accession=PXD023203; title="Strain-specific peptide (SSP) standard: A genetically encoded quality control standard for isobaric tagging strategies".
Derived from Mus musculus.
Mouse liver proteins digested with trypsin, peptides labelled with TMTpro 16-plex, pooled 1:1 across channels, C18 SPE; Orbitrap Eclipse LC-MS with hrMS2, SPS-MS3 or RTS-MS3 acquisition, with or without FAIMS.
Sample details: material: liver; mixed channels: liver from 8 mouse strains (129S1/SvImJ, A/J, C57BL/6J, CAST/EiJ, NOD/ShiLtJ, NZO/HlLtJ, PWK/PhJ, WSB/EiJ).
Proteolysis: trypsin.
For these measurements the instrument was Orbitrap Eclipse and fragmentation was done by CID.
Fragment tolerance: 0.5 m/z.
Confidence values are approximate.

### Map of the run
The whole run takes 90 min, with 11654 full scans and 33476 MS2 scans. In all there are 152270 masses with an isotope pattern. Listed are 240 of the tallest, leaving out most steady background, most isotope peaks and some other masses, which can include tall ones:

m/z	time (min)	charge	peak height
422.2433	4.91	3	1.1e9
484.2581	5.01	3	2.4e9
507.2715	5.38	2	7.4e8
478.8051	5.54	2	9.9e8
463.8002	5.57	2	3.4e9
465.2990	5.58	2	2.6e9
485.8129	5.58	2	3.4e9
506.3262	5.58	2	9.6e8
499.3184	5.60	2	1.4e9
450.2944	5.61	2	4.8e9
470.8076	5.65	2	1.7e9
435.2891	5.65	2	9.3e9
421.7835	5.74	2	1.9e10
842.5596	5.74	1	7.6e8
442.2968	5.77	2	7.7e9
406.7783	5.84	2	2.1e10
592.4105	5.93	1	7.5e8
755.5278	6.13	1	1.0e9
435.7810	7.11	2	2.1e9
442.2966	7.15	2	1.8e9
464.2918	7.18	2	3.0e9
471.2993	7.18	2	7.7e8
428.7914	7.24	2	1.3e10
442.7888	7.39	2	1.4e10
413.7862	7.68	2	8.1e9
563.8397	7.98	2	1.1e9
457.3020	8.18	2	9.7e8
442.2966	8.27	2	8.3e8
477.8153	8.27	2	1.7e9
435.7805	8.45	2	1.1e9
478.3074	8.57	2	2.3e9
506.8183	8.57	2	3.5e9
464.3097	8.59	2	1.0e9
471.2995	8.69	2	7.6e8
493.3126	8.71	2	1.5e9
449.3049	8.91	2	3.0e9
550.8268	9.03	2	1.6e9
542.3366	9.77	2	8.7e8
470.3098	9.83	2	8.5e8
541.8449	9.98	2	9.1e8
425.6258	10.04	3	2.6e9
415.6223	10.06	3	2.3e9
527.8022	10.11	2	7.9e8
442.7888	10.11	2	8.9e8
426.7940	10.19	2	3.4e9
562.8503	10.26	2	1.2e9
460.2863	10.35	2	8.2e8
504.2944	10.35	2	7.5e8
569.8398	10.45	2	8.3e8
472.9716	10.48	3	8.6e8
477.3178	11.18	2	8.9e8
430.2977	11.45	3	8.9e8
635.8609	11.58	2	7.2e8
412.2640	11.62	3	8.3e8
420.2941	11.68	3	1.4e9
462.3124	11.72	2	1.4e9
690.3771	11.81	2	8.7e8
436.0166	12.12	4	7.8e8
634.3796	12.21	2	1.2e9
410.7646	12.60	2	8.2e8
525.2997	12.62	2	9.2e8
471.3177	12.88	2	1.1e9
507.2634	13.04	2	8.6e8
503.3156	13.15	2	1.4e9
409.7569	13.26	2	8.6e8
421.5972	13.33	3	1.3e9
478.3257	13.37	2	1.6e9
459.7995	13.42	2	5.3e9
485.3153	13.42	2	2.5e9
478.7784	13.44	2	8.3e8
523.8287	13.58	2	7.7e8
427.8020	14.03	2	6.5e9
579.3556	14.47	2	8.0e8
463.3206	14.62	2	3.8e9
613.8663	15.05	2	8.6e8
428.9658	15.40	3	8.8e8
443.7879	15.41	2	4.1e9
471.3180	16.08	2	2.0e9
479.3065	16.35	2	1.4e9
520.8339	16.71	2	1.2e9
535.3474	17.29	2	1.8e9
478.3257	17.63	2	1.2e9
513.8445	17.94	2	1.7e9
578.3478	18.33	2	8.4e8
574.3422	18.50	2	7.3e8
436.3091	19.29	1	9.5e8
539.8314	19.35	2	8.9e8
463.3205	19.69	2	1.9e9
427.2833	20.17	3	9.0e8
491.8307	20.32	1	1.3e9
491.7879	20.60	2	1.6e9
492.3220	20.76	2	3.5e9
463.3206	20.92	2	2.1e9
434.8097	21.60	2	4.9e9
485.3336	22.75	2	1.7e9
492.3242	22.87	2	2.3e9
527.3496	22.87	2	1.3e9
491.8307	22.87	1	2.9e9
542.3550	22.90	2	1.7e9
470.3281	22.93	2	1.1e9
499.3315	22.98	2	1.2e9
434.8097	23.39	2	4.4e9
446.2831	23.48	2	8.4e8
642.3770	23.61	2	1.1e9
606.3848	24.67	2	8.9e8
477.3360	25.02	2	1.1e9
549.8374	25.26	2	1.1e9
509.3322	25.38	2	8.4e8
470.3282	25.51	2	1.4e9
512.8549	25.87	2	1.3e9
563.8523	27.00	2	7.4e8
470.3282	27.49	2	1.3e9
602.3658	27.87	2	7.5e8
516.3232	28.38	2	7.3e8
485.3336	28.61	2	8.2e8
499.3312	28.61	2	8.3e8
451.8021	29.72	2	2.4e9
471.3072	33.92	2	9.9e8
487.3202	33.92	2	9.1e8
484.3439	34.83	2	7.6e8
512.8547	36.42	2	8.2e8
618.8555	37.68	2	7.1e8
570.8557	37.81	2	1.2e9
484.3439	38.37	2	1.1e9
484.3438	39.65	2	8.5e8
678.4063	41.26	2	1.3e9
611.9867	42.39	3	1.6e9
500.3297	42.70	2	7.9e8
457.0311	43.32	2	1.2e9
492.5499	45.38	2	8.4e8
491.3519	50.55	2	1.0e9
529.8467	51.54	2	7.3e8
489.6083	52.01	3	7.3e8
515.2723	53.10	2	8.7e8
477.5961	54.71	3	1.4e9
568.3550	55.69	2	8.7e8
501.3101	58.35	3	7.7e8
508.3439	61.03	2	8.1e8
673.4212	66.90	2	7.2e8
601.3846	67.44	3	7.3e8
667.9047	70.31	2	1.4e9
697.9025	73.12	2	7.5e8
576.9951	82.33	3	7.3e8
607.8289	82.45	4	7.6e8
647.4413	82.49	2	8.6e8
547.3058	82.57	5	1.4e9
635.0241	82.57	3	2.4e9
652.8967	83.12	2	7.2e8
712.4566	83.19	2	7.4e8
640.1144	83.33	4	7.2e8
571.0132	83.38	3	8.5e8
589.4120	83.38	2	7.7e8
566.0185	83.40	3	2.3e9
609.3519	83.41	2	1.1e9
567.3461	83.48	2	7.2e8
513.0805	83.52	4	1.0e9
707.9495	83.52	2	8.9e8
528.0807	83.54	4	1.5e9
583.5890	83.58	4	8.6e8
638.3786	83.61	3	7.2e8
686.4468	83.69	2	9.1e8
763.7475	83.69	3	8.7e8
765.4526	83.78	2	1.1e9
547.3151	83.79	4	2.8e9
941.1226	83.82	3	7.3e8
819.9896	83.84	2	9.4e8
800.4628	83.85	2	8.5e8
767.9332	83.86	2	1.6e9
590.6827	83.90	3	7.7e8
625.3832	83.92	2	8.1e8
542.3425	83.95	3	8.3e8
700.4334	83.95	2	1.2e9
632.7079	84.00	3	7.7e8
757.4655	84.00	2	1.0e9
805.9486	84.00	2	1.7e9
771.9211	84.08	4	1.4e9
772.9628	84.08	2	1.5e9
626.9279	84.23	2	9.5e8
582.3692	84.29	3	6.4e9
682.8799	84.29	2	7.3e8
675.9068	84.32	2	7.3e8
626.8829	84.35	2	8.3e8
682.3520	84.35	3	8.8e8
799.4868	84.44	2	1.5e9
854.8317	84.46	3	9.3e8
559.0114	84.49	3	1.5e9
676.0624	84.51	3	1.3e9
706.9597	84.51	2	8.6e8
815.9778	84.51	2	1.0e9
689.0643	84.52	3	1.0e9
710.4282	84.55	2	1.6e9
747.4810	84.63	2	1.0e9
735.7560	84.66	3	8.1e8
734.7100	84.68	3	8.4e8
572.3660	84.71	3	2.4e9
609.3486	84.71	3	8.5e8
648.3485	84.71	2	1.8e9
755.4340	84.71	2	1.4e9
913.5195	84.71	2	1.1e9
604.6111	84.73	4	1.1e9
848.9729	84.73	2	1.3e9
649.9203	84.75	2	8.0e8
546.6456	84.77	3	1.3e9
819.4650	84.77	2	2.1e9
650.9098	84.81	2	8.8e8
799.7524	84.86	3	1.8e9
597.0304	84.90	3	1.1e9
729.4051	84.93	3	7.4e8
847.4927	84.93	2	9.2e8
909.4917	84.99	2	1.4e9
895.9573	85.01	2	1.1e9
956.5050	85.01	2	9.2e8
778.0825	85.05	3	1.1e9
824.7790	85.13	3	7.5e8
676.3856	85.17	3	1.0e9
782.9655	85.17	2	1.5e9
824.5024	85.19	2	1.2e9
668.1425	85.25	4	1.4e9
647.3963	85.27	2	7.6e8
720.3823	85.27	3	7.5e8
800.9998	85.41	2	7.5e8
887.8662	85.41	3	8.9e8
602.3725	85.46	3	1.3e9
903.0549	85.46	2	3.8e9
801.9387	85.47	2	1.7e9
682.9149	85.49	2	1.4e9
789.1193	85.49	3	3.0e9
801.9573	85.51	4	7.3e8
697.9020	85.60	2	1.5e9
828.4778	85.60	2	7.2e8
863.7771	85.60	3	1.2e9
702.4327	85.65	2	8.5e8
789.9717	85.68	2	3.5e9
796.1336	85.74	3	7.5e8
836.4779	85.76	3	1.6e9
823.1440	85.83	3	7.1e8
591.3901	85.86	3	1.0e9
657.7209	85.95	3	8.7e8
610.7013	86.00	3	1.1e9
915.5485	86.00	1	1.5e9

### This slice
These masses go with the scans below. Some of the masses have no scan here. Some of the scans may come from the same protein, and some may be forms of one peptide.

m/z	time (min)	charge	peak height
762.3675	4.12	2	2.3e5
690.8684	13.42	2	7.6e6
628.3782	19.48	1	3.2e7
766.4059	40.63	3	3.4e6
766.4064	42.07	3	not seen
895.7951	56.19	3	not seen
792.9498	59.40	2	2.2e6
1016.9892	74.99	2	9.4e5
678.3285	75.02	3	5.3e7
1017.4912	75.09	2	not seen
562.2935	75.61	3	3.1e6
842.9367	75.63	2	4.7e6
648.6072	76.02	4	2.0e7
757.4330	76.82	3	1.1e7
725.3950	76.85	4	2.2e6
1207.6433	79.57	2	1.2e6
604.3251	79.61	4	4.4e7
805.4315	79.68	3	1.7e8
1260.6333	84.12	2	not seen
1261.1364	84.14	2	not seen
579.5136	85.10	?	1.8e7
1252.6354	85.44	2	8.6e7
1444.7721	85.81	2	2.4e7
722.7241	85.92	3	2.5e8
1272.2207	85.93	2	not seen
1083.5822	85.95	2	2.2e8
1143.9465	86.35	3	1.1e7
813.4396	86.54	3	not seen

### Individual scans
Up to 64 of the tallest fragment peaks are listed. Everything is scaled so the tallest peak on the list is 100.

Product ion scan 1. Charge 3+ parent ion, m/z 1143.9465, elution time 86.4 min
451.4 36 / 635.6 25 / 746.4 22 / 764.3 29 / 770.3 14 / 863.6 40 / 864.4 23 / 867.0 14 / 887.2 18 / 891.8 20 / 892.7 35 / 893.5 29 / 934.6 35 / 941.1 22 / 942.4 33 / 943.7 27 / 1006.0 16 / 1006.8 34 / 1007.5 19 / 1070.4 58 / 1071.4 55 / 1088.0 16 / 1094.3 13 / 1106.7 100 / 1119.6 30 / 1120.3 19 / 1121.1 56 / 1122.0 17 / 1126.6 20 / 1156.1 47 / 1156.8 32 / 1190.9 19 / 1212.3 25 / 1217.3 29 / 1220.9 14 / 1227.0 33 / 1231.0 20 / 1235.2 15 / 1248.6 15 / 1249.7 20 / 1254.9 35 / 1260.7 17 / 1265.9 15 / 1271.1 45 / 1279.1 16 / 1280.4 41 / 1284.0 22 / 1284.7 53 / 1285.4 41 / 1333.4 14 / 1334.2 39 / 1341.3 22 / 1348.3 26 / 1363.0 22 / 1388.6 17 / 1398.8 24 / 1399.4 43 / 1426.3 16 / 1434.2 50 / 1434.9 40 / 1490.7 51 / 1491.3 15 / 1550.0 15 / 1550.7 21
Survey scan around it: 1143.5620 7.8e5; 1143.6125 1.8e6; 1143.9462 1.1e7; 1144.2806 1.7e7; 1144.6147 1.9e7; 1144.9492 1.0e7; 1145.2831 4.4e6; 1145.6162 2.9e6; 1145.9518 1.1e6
Matches: {"(tmtpro)-NVDFLIAEYFEHVEEAVWAVEALK(tmtpro)": "99%"}
Protein: Betaine--homocysteine S-methyltransferase 1 (Bhmt, O35490)
Peak annotations: 1070.4 b15^2+ | 1490.7 b23^2+ | 1399.4 y21^2+ | 863.6 y5 | 451.4 y1 | 934.6 y6 | 764.3 y4 | 635.6 y3 | 891.8 b12^2+ | 1006.0 b14^2+ | 1248.6 b18^2+

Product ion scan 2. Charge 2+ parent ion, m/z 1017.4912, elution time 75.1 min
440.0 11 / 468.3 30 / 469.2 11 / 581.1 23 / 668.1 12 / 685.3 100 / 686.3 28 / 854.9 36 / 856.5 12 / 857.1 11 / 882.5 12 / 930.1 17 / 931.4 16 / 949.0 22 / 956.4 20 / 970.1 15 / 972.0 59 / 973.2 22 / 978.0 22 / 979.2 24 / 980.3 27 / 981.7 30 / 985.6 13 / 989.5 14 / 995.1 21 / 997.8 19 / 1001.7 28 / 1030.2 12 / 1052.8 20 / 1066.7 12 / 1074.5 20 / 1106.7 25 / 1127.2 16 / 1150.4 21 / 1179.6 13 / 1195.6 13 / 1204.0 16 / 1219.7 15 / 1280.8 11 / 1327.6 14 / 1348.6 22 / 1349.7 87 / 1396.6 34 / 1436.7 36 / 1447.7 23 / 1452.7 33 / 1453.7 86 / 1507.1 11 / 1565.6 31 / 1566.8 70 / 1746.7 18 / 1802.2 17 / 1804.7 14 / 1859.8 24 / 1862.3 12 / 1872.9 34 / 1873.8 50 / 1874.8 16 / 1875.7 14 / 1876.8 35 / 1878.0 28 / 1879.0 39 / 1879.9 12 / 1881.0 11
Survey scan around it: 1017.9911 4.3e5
Matches: {"(tmtpro)-YIGGC(cam)C(cam)GFEPYHIR with an M+1 precursor": "50%"}
Protein: Betaine--homocysteine S-methyltransferase 1 (Bhmt, O35490) (or a close relative), if the peptide is right
Peak annotations: 685.3 y5 | 1452.7 y12 | 1565.6 y13 | 468.3 b1 | 686.3 y5 isotope | 581.1 b2 | 1348.6 b9 | 930.1 b13^2+ | 1219.7 b8 | 469.2 b1 isotope

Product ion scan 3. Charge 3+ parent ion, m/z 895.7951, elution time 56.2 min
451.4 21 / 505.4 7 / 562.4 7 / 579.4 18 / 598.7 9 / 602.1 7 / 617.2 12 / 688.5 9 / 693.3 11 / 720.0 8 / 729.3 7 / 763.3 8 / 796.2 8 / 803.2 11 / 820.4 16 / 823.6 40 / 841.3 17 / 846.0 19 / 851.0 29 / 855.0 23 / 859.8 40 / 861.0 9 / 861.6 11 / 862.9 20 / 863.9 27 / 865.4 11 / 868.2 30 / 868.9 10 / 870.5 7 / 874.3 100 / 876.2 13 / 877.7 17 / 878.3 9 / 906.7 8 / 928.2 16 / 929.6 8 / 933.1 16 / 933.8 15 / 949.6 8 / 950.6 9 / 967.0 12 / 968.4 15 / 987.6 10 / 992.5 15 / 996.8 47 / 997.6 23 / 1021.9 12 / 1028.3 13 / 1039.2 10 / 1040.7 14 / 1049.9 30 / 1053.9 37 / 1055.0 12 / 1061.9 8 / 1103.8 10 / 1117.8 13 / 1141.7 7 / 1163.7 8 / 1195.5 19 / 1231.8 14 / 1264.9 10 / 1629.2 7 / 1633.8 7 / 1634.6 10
Matches: {"QTMQVDEHARPQTTLEQLQK(tmtpro)": "90%"}
Protein: 3-ketoacyl-CoA thiolase, mitochondrial (Acaa2, Q8BWT1)
Peak annotations: 823.6 y11^2+ | 859.8 b15-H2O^2+ | 1053.9 b18^2+ | 1049.9 y15^2+ | 451.4 y1 | 579.4 y2 | 820.4 y4 | 992.5 y14^2+ | 933.8 b16^2+ | 1040.7 y15-H2O^2+ or b9 | 1264.9 y8 | 868.9 b15^2+ | 598.7 b10^2+ | 949.6 y5 | 1163.7 y7 | 1629.2 y11-NH3 | 562.4 y2-NH3

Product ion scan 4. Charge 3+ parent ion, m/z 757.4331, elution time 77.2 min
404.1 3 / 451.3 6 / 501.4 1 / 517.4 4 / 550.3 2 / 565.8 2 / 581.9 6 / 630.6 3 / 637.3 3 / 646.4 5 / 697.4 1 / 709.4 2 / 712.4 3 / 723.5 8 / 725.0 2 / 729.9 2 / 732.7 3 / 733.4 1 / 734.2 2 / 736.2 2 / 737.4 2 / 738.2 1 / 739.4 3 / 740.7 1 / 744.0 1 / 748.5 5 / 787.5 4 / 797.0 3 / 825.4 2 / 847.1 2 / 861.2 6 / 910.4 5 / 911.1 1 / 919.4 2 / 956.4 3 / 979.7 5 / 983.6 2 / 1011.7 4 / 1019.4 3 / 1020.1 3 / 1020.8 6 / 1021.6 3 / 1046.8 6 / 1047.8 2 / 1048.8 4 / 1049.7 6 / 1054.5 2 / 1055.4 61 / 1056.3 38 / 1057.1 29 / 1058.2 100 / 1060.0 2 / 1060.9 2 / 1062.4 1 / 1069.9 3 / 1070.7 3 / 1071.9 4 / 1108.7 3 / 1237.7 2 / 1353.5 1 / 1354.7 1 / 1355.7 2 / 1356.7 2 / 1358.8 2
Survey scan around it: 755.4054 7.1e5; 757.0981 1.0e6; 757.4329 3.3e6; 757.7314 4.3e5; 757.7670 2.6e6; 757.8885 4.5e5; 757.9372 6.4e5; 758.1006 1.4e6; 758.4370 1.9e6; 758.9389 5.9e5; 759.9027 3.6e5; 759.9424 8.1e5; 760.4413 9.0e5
Matches: {"(tmtpro)-K(tmtpro)LEEEGEQFVK(tmtpro), carrying a sodium ion in place of a proton (+21.982 Da) at an undetermined site": "40%"}
Protein: Sterol carrier protein 2 (Scp2, P32020), if the peptide is right
Peak annotations: 723.5 b7^2+ | 861.2 b9^2+ | 451.3 y1 | 581.9 y7^2+ | 646.4 y8^2+ | 910.4 b10^2+ | 979.7 b3 | 787.5 b8^2+ | 1011.7 y6 | 1108.7 b4 | 630.6 b5^2+ | 550.3 y2

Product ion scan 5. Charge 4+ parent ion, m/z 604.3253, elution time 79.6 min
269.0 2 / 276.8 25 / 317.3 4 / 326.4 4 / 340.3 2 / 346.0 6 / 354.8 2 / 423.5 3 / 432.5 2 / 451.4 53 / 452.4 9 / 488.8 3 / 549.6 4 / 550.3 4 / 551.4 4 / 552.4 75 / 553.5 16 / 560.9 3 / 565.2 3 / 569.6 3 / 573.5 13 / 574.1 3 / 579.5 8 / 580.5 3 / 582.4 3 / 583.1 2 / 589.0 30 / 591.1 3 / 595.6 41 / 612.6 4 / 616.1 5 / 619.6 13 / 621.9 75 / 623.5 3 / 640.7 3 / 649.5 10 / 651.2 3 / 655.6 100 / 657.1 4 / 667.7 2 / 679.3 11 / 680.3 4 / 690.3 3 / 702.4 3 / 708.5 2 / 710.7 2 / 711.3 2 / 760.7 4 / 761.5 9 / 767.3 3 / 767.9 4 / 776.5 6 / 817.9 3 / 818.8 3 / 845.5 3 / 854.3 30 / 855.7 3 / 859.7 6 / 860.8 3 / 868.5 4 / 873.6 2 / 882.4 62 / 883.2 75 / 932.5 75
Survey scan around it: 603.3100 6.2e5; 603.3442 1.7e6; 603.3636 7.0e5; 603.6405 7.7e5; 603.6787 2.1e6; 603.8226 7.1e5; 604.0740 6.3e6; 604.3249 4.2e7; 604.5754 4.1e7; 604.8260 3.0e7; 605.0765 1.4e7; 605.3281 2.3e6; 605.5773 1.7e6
Matches: {"(tmtpro)-PYNPSMSRPDAWGVTK(tmtpro)": "99%"}
Protein: Betaine--homocysteine S-methyltransferase 1 (Bhmt, O35490)
Peak annotations: 552.4 y2 | 882.4 b13^2+ | 451.4 y1 | 854.3 b12^2+ | 276.8 y2^2+ | 553.5 y2 isotope | 619.6 b8^2+ | 573.5 y13-H2O^3+ | 679.3 b3 | 452.4 y1 isotope | 680.3 b3 isotope | 708.5 y4

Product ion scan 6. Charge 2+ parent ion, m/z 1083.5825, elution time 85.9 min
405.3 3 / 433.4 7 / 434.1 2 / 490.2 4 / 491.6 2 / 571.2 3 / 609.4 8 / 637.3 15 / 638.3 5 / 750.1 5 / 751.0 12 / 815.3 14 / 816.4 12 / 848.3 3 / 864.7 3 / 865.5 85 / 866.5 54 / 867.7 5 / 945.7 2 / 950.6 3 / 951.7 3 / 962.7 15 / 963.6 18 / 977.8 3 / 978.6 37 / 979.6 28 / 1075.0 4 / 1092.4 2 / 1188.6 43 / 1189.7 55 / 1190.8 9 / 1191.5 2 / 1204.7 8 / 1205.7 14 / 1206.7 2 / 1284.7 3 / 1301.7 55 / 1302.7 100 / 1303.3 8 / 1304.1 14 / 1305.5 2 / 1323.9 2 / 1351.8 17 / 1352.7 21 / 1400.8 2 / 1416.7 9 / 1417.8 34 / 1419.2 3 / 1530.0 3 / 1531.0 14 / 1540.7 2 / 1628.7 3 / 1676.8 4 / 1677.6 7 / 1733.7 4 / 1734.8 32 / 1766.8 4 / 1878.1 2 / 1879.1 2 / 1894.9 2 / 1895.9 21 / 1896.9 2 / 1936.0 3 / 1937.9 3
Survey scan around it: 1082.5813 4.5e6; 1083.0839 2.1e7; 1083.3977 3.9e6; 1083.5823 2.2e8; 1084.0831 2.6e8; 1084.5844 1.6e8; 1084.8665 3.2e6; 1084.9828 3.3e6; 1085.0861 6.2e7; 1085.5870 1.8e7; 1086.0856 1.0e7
Matches: {"(tmtpro)-QGFIDLPEFPFGLEPR": "99%"}
Protein: Betaine--homocysteine S-methyltransferase 1 (Bhmt, O35490)
Peak annotations: 865.5 b5 | 1301.7 y11 | 866.5 b5 isotope | 1188.6 y10 | 978.6 b6 | 979.6 b6 isotope | 1351.8 b9 | 637.3 b3 | 962.7 y8 | 815.3 y7 | 1416.7 y12 | 609.4 a3 | 1204.7 b8 | 433.4 b1 | 638.3 b3 isotope | 490.2 b2 | 1676.8 y14 | 1530.0 y13 | 405.3 a1 | 571.2 y5 | 1284.7 y11-NH3 | 950.6 a6 | 1894.9 b14 | 1879.1 b14-NH3 isotope | 1878.1 b14-NH3

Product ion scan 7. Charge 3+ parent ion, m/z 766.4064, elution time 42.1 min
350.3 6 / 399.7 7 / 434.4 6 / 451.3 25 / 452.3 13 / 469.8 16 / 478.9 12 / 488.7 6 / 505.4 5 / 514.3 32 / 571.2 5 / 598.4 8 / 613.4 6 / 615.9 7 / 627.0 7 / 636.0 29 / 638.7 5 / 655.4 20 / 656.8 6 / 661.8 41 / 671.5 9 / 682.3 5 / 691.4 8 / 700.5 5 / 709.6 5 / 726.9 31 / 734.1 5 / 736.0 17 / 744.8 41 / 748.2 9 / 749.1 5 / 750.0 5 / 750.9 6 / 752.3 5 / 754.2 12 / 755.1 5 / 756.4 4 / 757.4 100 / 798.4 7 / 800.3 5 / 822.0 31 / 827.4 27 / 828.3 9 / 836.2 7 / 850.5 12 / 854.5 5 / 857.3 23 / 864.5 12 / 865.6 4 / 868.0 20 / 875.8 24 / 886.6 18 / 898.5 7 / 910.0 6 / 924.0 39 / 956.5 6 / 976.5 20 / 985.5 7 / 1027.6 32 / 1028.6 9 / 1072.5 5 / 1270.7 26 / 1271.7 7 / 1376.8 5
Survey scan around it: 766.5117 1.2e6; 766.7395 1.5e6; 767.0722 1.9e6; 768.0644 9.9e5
Matches: {"(tmtpro)-T(fo)HQVSAAPTSSAGDGFK(tmtpro)": "90%"}
Protein: Sterol carrier protein 2 (Scp2, P32020)
Peak annotations: 924.0 b16^2+ | 1027.6 b7 | 514.3 b7^2+ | 822.0 b14^2+ | 726.9 b12-H2O^2+ | 636.0 y10^2+ | 827.4 y5 | 1270.7 y10 | 451.3 y1 | 655.4 y3 | 736.0 b12^2+ | 478.9 b6^2+ | 850.5 b15^2+ | 671.5 y11^2+ or a3 | 1028.6 b7 isotope | 828.3 y5 isotope | 691.4 b11-H2O^2+ | 598.4 y2 | 798.4 b4 | 1271.7 y10 isotope | 898.5 y6 | 399.7 b4^2+ | 985.5 y7 | 613.4 b9^2+ | 656.8 b10^2+ | 956.5 b6 | 350.3 b3^2+ | 682.3 b3-NH3 | 700.5 b11^2+ | 571.2 b2 | 1072.5 y8

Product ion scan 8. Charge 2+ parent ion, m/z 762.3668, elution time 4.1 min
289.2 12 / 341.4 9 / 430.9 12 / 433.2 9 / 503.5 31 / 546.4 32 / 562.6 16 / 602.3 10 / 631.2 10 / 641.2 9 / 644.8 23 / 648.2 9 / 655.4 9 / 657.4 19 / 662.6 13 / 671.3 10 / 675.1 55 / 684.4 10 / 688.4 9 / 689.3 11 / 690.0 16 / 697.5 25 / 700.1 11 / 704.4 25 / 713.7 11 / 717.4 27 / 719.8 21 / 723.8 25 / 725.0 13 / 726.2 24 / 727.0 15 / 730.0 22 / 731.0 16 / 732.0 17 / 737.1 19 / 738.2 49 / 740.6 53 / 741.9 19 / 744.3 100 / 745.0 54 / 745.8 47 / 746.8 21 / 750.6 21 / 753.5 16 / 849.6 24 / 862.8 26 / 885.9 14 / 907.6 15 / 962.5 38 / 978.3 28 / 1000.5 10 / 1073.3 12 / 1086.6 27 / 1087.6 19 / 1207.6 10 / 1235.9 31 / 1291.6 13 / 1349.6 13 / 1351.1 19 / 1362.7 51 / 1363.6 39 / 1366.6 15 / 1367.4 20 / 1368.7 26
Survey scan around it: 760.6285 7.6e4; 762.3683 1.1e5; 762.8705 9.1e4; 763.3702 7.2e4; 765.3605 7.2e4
Matches: {"(tmtpro)-QEGTEEQEGGR": "98%"}
Protein: Tyrosine-protein phosphatase non-receptor type 21 (Ptpn21, Q62136)
Peak annotations: 675.1 y6 | 962.5 y9 | 546.4 y5 | 849.6 b5 | 657.4 y6-H2O | 562.6 b2 | 753.5 precursor-H2O^2+ | 1349.6 b10 | 289.2 y3 | 602.3 b3-NH3 | 433.2 b1

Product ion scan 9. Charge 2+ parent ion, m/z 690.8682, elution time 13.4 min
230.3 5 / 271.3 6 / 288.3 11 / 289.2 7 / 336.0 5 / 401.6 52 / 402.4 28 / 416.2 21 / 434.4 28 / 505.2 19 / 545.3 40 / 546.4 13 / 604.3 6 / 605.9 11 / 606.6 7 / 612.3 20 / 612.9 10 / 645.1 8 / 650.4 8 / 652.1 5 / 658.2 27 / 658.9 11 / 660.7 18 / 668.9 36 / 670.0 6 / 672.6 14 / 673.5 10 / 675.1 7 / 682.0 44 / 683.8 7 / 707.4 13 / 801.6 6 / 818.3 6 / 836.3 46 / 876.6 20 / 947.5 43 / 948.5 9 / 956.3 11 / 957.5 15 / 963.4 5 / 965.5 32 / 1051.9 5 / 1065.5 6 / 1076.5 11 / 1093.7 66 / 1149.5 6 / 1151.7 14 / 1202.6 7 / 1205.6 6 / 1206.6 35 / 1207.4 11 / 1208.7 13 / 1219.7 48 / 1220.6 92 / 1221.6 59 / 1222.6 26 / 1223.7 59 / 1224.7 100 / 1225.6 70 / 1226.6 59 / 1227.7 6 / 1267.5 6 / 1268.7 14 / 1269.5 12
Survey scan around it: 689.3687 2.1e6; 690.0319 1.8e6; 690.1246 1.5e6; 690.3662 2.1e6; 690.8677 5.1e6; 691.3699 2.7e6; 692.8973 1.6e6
Matches: {"(tmtpro)-EATTEQ(deam)QLR": "98%"}
Protein: Betaine--homocysteine S-methyltransferase 1 (Bhmt, O35490)
Peak annotations: 1093.7 b7 | 836.3 b5 | 682.0 precursor-H2O^2+ | 947.5 y8 | 545.3 y4 | 1206.6 b8 | 965.5 b6 | 434.4 b1 | 416.2 y3 | 876.6 y7 | 505.2 b2 | 546.4 y4 isotope | 707.4 b4 | 1076.5 b7-NH3 | 288.3 y2 | 606.6 b3 | 818.3 b5-H2O | 1065.5 a7 | 271.3 y2-NH3

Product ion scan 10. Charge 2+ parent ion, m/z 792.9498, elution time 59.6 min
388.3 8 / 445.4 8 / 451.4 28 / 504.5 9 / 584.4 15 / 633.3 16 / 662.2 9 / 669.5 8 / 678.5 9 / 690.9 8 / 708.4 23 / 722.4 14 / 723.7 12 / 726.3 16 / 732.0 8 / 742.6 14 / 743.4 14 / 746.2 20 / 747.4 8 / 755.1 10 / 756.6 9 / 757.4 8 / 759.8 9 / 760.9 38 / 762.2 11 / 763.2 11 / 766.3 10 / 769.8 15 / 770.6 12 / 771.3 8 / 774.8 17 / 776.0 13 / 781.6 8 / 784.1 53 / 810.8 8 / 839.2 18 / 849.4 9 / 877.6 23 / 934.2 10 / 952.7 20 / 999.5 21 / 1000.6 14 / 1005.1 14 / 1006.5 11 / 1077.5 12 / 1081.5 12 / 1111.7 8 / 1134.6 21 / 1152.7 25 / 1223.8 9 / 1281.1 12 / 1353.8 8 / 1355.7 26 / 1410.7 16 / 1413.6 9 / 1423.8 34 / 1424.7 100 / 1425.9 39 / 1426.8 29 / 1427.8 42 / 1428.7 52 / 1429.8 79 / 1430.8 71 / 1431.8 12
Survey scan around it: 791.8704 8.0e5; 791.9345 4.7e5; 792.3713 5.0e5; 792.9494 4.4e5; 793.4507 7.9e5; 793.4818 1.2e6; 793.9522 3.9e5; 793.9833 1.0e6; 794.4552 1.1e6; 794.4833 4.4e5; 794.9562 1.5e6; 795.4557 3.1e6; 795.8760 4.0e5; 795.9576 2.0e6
Matches: {"(tmtpro)-GAAELMQ(deam)QK(tmtpro)": "60%", "(tmtpro)-GAAELMQQ(deam)K(tmtpro)": "40%"}
Same sequence; the site is what is uncertain.
Protein: Betaine--homocysteine S-methyltransferase 1 (Bhmt, O35490)
Peak annotations (first sequence): 784.1 precursor-H2O^2+ | 451.4 y1 | 1152.7 y7 | 877.6 b6 | 708.4 y3 | 1134.6 b8 | 952.7 y5 | 633.3 b4 | 1081.5 y6 | 1006.5 b7 | 504.5 b3 | 1223.8 y8

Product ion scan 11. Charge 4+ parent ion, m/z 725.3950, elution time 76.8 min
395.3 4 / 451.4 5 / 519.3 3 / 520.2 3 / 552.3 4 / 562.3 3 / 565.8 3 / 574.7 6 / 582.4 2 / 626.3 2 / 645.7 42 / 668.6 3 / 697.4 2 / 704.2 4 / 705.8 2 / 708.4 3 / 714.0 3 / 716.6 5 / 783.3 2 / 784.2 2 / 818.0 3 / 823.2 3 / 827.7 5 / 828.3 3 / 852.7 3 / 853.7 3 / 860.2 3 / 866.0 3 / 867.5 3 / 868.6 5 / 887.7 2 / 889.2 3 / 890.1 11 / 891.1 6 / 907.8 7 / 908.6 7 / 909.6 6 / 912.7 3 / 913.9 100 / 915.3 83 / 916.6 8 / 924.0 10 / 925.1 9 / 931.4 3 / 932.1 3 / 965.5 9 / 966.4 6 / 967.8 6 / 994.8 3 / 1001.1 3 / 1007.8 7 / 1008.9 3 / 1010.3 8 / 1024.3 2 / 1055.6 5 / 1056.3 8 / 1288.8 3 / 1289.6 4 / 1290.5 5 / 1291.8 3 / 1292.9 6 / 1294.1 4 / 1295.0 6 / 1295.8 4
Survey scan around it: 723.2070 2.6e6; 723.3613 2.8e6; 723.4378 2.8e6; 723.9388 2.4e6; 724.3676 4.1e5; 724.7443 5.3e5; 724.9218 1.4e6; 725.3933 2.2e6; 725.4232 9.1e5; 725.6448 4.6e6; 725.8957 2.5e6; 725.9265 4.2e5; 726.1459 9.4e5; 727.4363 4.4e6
Relative to scan 5, this peptide measures about 484.28 Da heavier. The peaks in common include scan 5's y1, y2 and y4.
Matches: {"(tmtpro)-IASGRPYNPSMSRPDAWGVTK(tmtpro)": "99%"}
Protein: Betaine--homocysteine S-methyltransferase 1 (Bhmt, O35490)
Peak annotations: 645.7 b15^3+ | 965.5 y6 | 916.6 y14-H2O^2+ | 966.4 y6 isotope | 1055.6 y16^2+ | 451.4 y1 | 552.3 y2 | 708.4 y4

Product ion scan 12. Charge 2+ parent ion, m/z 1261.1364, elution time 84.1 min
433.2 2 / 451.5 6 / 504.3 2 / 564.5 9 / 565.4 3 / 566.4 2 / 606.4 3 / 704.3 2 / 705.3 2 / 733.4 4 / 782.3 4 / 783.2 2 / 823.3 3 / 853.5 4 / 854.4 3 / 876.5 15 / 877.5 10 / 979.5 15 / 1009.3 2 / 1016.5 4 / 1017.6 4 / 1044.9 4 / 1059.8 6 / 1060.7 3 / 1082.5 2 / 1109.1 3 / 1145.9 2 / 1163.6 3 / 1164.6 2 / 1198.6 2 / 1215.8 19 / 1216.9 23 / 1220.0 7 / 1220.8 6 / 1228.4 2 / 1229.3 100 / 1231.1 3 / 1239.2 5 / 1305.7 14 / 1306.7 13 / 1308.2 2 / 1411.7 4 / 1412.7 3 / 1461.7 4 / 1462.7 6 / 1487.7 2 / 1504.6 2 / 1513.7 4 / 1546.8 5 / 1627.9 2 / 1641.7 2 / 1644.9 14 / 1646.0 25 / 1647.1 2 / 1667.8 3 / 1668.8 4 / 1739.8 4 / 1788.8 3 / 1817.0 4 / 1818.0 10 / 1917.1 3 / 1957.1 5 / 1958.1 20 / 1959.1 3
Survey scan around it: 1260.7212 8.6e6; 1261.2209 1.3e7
Matches: {"(tmtpro)-AGSNVM(ox)QTFTFYASEDK(tmtpro) with an M+1 precursor": "70%", "(tmtpro)-AGSNVM(ox)Q(deam)TFTFYASEDK(tmtpro)": "20%"}
Either deamidation, or the instrument picked a heavier isotope.
Protein: Betaine--homocysteine S-methyltransferase 1 (Bhmt, O35490)
Peak annotations (first sequence): 451.5 y1 | 1016.5 y6 | 853.5 y5 | 782.3 y4 | 1411.7 y9 | 733.4 b5 | 1412.7 y9 isotope | 1163.6 y7 | 606.4 a4 | 1667.8 b12 | 1164.6 y7 isotope | 783.2 y4 isotope | 1487.7 b11-NH3 | 1504.6 b11

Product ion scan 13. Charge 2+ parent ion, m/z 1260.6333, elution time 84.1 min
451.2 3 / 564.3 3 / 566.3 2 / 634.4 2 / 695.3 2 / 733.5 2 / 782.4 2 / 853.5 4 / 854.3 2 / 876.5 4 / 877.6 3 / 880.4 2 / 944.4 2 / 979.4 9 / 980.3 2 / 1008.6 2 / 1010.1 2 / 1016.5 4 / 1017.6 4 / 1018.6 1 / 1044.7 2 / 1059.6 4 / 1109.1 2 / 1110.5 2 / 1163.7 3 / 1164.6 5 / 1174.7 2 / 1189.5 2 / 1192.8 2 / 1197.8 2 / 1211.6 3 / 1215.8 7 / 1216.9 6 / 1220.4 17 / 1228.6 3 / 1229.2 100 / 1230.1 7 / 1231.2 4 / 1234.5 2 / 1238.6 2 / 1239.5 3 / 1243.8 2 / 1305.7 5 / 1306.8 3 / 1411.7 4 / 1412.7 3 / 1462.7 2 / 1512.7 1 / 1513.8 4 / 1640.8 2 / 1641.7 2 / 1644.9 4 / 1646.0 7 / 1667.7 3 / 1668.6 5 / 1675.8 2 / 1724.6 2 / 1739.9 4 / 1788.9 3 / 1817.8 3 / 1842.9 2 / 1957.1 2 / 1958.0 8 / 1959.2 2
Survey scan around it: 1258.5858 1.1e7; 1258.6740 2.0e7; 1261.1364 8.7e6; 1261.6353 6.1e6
Matches: {"(tmtpro)-AGSNVM(ox)QTFTFYASEDK(tmtpro)": "90%"}
Protein: Betaine--homocysteine S-methyltransferase 1 (Bhmt, O35490)
Peak annotations: 1411.7 y9 | 1016.5 y6 | 853.5 y5 | 1163.7 y7 | 451.2 y1 | 1239.5 b9-NH3 | 1412.7 y9 isotope | 1667.7 b12 | 1228.6 a9 | 1238.6 b9-H2O | 566.3 y2 | 634.4 b4 | 733.5 b5 | 854.3 y5 isotope

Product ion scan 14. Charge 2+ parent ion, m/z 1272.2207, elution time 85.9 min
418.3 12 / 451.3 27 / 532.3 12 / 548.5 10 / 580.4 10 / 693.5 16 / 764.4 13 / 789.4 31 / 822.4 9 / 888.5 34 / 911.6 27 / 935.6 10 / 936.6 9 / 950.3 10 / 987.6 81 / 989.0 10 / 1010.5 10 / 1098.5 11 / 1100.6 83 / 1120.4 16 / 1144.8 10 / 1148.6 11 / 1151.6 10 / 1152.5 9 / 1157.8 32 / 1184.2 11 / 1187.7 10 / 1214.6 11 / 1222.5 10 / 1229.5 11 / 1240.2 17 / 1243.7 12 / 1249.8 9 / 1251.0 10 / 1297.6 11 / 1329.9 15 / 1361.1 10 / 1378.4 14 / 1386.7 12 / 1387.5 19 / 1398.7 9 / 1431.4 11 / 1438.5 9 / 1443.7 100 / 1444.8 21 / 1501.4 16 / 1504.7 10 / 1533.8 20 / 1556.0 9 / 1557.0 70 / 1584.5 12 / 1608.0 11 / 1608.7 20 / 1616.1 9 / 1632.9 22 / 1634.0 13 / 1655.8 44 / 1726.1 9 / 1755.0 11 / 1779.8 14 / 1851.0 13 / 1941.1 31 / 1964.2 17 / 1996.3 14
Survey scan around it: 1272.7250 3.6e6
Matches: {"(tmtpro)-LNAGEVVIGDGGFVFALEK(tmtpro)": "99%"}
Protein: Betaine--homocysteine S-methyltransferase 1 (Bhmt, O35490)
Peak annotations: 1443.7 y11 | 1100.6 b8 | 987.6 b7 | 1557.0 y12 | 1655.8 y13 | 888.5 b6 | 1157.8 y7 or b9 | 789.4 b5 | 1941.1 y16 | 451.3 y1 | 911.6 y5 | 1632.9 b14 | 1444.8 y11 isotope | 1533.8 b13 | 1964.2 b17 | 693.5 y3 | 1329.9 b11 | 1779.8 b15 | 1634.0 b14 isotope | 764.4 y4 | 1851.0 b16 | 532.3 b2 | 1386.7 y10 or b12 | 418.3 b1 | 1755.0 y14 | 1214.6 y8 | 1010.5 y6 | 580.4 y2

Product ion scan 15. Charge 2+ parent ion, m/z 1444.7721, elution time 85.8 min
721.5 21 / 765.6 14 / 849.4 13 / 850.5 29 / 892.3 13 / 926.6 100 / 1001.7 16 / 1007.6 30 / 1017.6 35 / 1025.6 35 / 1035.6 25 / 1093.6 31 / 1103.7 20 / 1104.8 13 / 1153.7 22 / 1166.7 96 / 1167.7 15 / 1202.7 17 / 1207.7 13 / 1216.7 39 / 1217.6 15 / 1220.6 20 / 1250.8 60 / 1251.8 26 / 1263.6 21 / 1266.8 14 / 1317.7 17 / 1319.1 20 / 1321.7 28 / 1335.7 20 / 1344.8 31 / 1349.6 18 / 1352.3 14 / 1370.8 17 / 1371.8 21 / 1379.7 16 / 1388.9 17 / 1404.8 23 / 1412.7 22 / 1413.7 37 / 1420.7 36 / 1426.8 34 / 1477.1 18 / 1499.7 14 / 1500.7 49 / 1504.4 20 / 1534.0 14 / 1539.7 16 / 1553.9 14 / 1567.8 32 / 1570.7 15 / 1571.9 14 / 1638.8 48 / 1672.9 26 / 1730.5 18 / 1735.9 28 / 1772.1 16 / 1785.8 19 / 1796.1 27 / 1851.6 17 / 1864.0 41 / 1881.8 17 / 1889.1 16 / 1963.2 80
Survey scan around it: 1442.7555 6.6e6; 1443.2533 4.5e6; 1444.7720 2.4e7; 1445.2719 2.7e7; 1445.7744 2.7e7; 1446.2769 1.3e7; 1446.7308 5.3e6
Matches: {"(tmtpro)-DMDLIDVNEAFAPQFLSVQK(tmtpro)": "99%"}
Protein: 3-ketoacyl-CoA thiolase, mitochondrial (Acaa2, Q8BWT1)
Peak annotations: 1250.8 y8 | 1638.8 b12 | 1864.0 b14 | 1420.7 b10 | 1025.6 y6 | 1567.8 b11 | 1007.6 b6 | 1321.7 y9 or a9 | 1735.9 b13 | 1251.8 y8 isotope | 1153.7 y7 | 1220.6 b8 | 1349.6 b9 | 1202.7 b8-H2O | 1881.8 y14 | 1539.7 y11 or a11 | 765.6 y4 | 892.3 b5 or y13^2+

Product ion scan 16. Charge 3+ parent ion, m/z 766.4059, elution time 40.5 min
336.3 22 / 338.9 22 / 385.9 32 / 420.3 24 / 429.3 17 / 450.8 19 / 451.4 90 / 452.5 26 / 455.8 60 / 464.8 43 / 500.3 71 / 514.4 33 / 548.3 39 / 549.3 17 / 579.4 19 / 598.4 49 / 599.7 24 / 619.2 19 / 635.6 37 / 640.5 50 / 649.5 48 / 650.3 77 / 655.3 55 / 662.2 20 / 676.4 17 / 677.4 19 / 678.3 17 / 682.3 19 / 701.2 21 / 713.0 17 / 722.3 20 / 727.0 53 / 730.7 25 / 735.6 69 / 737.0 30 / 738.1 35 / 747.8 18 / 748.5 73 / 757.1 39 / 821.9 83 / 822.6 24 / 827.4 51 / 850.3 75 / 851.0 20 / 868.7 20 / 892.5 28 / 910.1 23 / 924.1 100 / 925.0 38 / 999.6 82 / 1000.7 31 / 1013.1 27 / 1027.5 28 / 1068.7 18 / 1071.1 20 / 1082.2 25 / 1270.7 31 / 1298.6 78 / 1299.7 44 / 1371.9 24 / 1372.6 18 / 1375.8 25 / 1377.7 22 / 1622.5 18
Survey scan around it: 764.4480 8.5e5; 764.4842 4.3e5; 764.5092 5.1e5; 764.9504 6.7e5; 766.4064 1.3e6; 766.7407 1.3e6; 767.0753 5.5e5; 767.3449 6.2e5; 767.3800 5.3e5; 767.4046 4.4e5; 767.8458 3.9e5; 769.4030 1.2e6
The same precursor as scan 7, but 2 min earlier. A modification may sit on another residue here, which would move the fragments between the two sites. Recurring here: that scan's b12^2+, b14^2+, b15^2+, b16^2+, y1, y2, y3 and y5.
Matches: {"(tmtpro)-THQVSAAPTSS(fo)AGDGFK(tmtpro)": "55%", "(tmtpro)-THQVSAAPTS(fo)SAGDGFK(tmtpro)": "25%", "(tmtpro)-THQVSAAPT(fo)SSAGDGFK(tmtpro)": "5%"}
Same sequence; the site is what is uncertain.
Protein: Sterol carrier protein 2 (Scp2, P32020)
Peak annotations (first sequence): 924.1 b16^2+ | 451.4 y1 | 821.9 b14^2+ | 999.6 b7 | 1298.6 y10 | 650.3 y10^2+ | 850.3 b15^2+ | 500.3 b7^2+ | 735.6 b12^2+ | 655.3 y3 | 727.0 b12-H2O^2+ | 827.4 y5 | 598.4 y2 | 1299.7 y10 isotope | 464.8 b6^2+ | 385.9 b4^2+ or y4^2+ | 1000.7 b7 isotope | 452.5 y1 isotope | 599.7 b9^2+ | 336.3 b3^2+ | 676.4 y11-H2O^2+ | 429.3 b5^2+

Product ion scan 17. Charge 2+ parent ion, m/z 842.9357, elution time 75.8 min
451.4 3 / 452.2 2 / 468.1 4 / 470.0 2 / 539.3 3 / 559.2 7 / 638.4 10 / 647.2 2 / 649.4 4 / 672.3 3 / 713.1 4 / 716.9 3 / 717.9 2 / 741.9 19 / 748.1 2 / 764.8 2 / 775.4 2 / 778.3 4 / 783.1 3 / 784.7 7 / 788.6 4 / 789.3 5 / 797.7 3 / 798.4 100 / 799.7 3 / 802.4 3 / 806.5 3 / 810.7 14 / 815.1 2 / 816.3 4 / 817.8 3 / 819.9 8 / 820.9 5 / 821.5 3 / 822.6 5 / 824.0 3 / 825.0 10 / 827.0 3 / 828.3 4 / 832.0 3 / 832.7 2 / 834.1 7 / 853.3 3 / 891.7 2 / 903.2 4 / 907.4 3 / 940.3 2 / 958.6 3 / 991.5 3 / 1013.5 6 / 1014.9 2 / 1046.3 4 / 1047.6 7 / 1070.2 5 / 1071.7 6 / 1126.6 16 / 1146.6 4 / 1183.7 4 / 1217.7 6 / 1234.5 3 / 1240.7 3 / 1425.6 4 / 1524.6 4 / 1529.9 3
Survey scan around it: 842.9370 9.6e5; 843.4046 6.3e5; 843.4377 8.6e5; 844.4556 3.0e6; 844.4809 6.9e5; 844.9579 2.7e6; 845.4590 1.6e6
Matches: {"(tmtpro)-YAVGSAC(cam)IGGGQGIA": "99%"}
Protein: 3-ketoacyl-CoA thiolase, mitochondrial (Acaa2, Q8BWT1)
Peak annotations: 1126.6 b8 | 638.4 b3 | 559.2 y7 | 1047.6 y12 | 1217.7 y14 | 1013.5 b7 | 468.1 b1 | 1183.7 b9 | 1425.6 b12 | 1146.6 y13 | 853.3 b6 | 672.3 y8 | 1240.7 b10 | 539.3 b2

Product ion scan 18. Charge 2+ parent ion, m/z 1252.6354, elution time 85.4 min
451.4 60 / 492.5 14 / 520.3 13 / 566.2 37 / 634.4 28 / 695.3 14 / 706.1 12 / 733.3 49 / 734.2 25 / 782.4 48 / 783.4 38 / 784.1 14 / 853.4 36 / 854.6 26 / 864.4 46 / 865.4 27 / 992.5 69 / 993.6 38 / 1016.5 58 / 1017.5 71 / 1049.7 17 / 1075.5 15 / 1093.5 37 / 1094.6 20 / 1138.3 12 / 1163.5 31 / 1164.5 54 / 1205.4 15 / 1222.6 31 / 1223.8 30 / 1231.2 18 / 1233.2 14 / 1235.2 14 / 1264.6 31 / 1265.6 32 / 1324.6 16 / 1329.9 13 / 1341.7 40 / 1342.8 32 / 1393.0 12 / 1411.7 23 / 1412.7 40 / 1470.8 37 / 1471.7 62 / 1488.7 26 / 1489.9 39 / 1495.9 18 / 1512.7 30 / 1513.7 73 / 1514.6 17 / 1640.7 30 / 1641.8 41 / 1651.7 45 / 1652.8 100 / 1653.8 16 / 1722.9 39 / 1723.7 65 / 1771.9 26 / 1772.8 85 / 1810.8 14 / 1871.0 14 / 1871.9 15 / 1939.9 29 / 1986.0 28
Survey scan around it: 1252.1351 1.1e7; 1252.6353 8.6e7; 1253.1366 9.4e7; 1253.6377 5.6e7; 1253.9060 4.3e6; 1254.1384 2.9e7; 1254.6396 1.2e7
Against scan 13, the neutral mass is about 16.00 Da lighter. Shared peaks include scan 13's b4, b5, y1, y2, y5, y6, y7 and y9. Shifted by that mass: scan 13's b12 to 1651.7.
Matches: {"(tmtpro)-AGSNVMQTFTFYASEDK(tmtpro)": "99%"}
Protein: Betaine--homocysteine S-methyltransferase 1 (Bhmt, O35490)
Peak annotations: 992.5 b7 | 1471.7 b11-NH3 | 451.4 y1 | 1016.5 y6 | 733.3 b5 | 782.4 y4 | 864.4 b6 | 1651.7 b12 | 1341.7 b10 | 1722.9 b13 | 993.6 b7 isotope | 566.2 y2 | 1093.5 b8 | 853.4 y5 | 1342.8 b10 isotope | 1163.5 y7 | 1264.6 y8 | 1222.6 b9-H2O | 1640.7 y11 | 1512.7 y10 | 1223.8 b9-H2O isotope | 634.4 b4 | 865.4 b6 isotope | 1771.9 y12 | 1488.7 b11 | 734.2 b5 isotope | 1411.7 y9 | 1094.6 b8 isotope | 1324.6 b10-NH3 | 1075.5 b8-H2O | 1871.9 y13 isotope | 695.3 y3 | 1871.0 y13 | 520.3 b3

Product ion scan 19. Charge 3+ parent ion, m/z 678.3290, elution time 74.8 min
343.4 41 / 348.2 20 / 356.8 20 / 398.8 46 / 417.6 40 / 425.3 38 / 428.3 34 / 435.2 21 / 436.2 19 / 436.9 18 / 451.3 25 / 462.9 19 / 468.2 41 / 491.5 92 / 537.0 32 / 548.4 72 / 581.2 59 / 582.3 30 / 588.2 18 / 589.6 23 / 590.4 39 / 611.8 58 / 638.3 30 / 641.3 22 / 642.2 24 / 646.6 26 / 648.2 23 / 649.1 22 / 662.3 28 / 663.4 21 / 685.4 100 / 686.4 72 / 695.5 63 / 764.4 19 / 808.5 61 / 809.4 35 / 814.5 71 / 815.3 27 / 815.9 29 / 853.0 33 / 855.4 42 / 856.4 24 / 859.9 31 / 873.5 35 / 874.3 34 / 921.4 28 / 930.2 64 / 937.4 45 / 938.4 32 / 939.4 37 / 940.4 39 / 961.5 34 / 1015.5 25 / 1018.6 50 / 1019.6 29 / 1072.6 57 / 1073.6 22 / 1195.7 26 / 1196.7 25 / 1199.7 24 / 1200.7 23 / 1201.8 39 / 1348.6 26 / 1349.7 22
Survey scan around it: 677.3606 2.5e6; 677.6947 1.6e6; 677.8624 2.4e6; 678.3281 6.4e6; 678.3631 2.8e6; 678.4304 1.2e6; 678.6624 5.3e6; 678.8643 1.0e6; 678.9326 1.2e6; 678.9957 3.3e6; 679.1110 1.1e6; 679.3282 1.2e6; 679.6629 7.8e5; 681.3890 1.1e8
Matches: {"(tmtpro)-YIGGC(cam)C(cam)GFEPYHIR": "99%"}
Protein: Betaine--homocysteine S-methyltransferase 1 (Bhmt, O35490) (or a close relative)
Peak annotations: 685.4 y5 | 814.5 y6 | 930.2 b13^2+ | 695.5 b4 | 1072.6 b7 | 1018.6 y8 | 855.4 b5 | 343.4 y5^2+ | 468.2 b1 | 425.3 y3 | 873.5 b12^2+ | 961.5 y7 | 537.0 b7^2+ | 638.3 b3 | 1019.6 y8 isotope | 1348.6 b9 | 1015.5 b6 | 856.4 b5 isotope | 1073.6 b7 isotope | 1349.7 b9 isotope | 588.2 y4

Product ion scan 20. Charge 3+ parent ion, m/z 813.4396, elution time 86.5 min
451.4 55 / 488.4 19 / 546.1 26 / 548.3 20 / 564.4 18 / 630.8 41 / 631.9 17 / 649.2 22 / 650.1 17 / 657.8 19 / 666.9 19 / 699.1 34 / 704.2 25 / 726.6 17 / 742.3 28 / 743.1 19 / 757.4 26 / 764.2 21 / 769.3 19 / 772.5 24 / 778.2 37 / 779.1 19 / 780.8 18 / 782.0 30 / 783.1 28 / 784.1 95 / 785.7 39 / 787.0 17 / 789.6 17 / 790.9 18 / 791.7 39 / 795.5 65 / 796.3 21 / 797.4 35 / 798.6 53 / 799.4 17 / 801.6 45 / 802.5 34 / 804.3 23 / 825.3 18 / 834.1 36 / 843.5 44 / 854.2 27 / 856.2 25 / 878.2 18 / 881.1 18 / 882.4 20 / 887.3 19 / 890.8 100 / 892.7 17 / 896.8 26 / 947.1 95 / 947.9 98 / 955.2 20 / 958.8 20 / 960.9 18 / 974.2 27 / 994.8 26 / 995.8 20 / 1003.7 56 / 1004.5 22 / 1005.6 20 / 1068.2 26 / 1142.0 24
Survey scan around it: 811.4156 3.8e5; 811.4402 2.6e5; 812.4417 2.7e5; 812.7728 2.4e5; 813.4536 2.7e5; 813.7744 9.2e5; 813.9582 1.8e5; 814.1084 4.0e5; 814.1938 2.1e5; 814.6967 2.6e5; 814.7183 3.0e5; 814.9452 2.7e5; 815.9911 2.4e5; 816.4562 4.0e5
Matches: {"(tmtpro)-YAVGSAC(cam)IGGGQGIALIIQNTA": "60%"}
Protein: 3-ketoacyl-CoA thiolase, mitochondrial (Acaa2, Q8BWT1), if the peptide is right
Peak annotations: 890.8 b16^2+ | 947.1 b17^2+ | 1003.7 b18^2+ | 798.6 b14^2+ | 843.5 y8 | 834.1 b15^2+ | 546.1 y5 | 772.5 y7 | 649.2 b11^2+

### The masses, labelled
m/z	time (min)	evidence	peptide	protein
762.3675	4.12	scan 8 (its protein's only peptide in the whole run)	(tmtpro)-QEGTEEQEGGR	Ptpn21 (rests on one peptide)
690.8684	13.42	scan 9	(tmtpro)-EATTEQ(deam)QLR	Bhmt
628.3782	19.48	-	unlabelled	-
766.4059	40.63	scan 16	(tmtpro)-THQVSAAPTSS(fo)AGDGFK(tmtpro) (site uncertain)	Scp2
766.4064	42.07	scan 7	(tmtpro)-T(fo)HQVSAAPTSSAGDGFK(tmtpro)	Scp2
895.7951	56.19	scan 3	QTMQVDEHARPQTTLEQLQK(tmtpro)	Acaa2
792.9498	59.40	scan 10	(tmtpro)-GAAELMQ(deam)QK(tmtpro) (site uncertain)	Bhmt
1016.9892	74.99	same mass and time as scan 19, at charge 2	(tmtpro)-YIGGC(cam)C(cam)GFEPYHIR	Bhmt (or a close relative)
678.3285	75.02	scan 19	(tmtpro)-YIGGC(cam)C(cam)GFEPYHIR	Bhmt (or a close relative)
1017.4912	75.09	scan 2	(tmtpro)-YIGGC(cam)C(cam)GFEPYHIR with an M+1 precursor (uncertain)	Bhmt (or a close relative), if the peptide is right
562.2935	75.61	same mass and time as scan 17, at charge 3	(tmtpro)-YAVGSAC(cam)IGGGQGIA	Acaa2
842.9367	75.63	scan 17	(tmtpro)-YAVGSAC(cam)IGGGQGIA	Acaa2
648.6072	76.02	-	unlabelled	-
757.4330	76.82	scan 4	(tmtpro)-K(tmtpro)LEEEGEQFVK(tmtpro) with a sodium ion in place of a proton (+21.982 Da); the site is not settled (only a guess)	Scp2, if the peptide is right
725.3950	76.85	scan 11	(tmtpro)-IASGRPYNPSMSRPDAWGVTK(tmtpro)	Bhmt
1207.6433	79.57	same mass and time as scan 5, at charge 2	(tmtpro)-PYNPSMSRPDAWGVTK(tmtpro)	Bhmt
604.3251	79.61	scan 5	(tmtpro)-PYNPSMSRPDAWGVTK(tmtpro)	Bhmt
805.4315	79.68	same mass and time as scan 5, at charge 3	(tmtpro)-PYNPSMSRPDAWGVTK(tmtpro)	Bhmt
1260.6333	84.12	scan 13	(tmtpro)-AGSNVM(ox)QTFTFYASEDK(tmtpro)	Bhmt
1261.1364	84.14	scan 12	(tmtpro)-AGSNVM(ox)QTFTFYASEDK(tmtpro) with an M+1 precursor (uncertain)	Bhmt
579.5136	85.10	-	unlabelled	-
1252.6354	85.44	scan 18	(tmtpro)-AGSNVMQTFTFYASEDK(tmtpro)	Bhmt
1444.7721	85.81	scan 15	(tmtpro)-DMDLIDVNEAFAPQFLSVQK(tmtpro)	Acaa2
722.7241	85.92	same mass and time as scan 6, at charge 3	(tmtpro)-QGFIDLPEFPFGLEPR	Bhmt
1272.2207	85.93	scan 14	(tmtpro)-LNAGEVVIGDGGFVFALEK(tmtpro)	Bhmt
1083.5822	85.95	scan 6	(tmtpro)-QGFIDLPEFPFGLEPR	Bhmt
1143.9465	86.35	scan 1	(tmtpro)-NVDFLIAEYFEHVEEAVWAVEALK(tmtpro)	Bhmt
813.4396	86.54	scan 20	(tmtpro)-YAVGSAC(cam)IGGGQGIALIIQNTA (uncertain)	Acaa2, if the peptide is right

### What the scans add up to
- Scans 1, 5, 6, 9, 10, 11, 12, 13, 14, 18 and 19: 9 peptides of Betaine--homocysteine S-methyltransferase 1 (Bhmt, O35490). These scans cover residues 17-35, 66-82, 152-175, 259-274, 295-308 and 357-395 of its 407 residues. 1 of the peptides could also come from a close relative. Scan 2 may belong here too.
- Scans 3, 15 and 17: 3 peptides of 3-ketoacyl-CoA thiolase, mitochondrial (Acaa2, Q8BWT1). These scans cover residues 215-234, 313-332 and 376-390 of its 397 residues. Scan 20 may belong here too.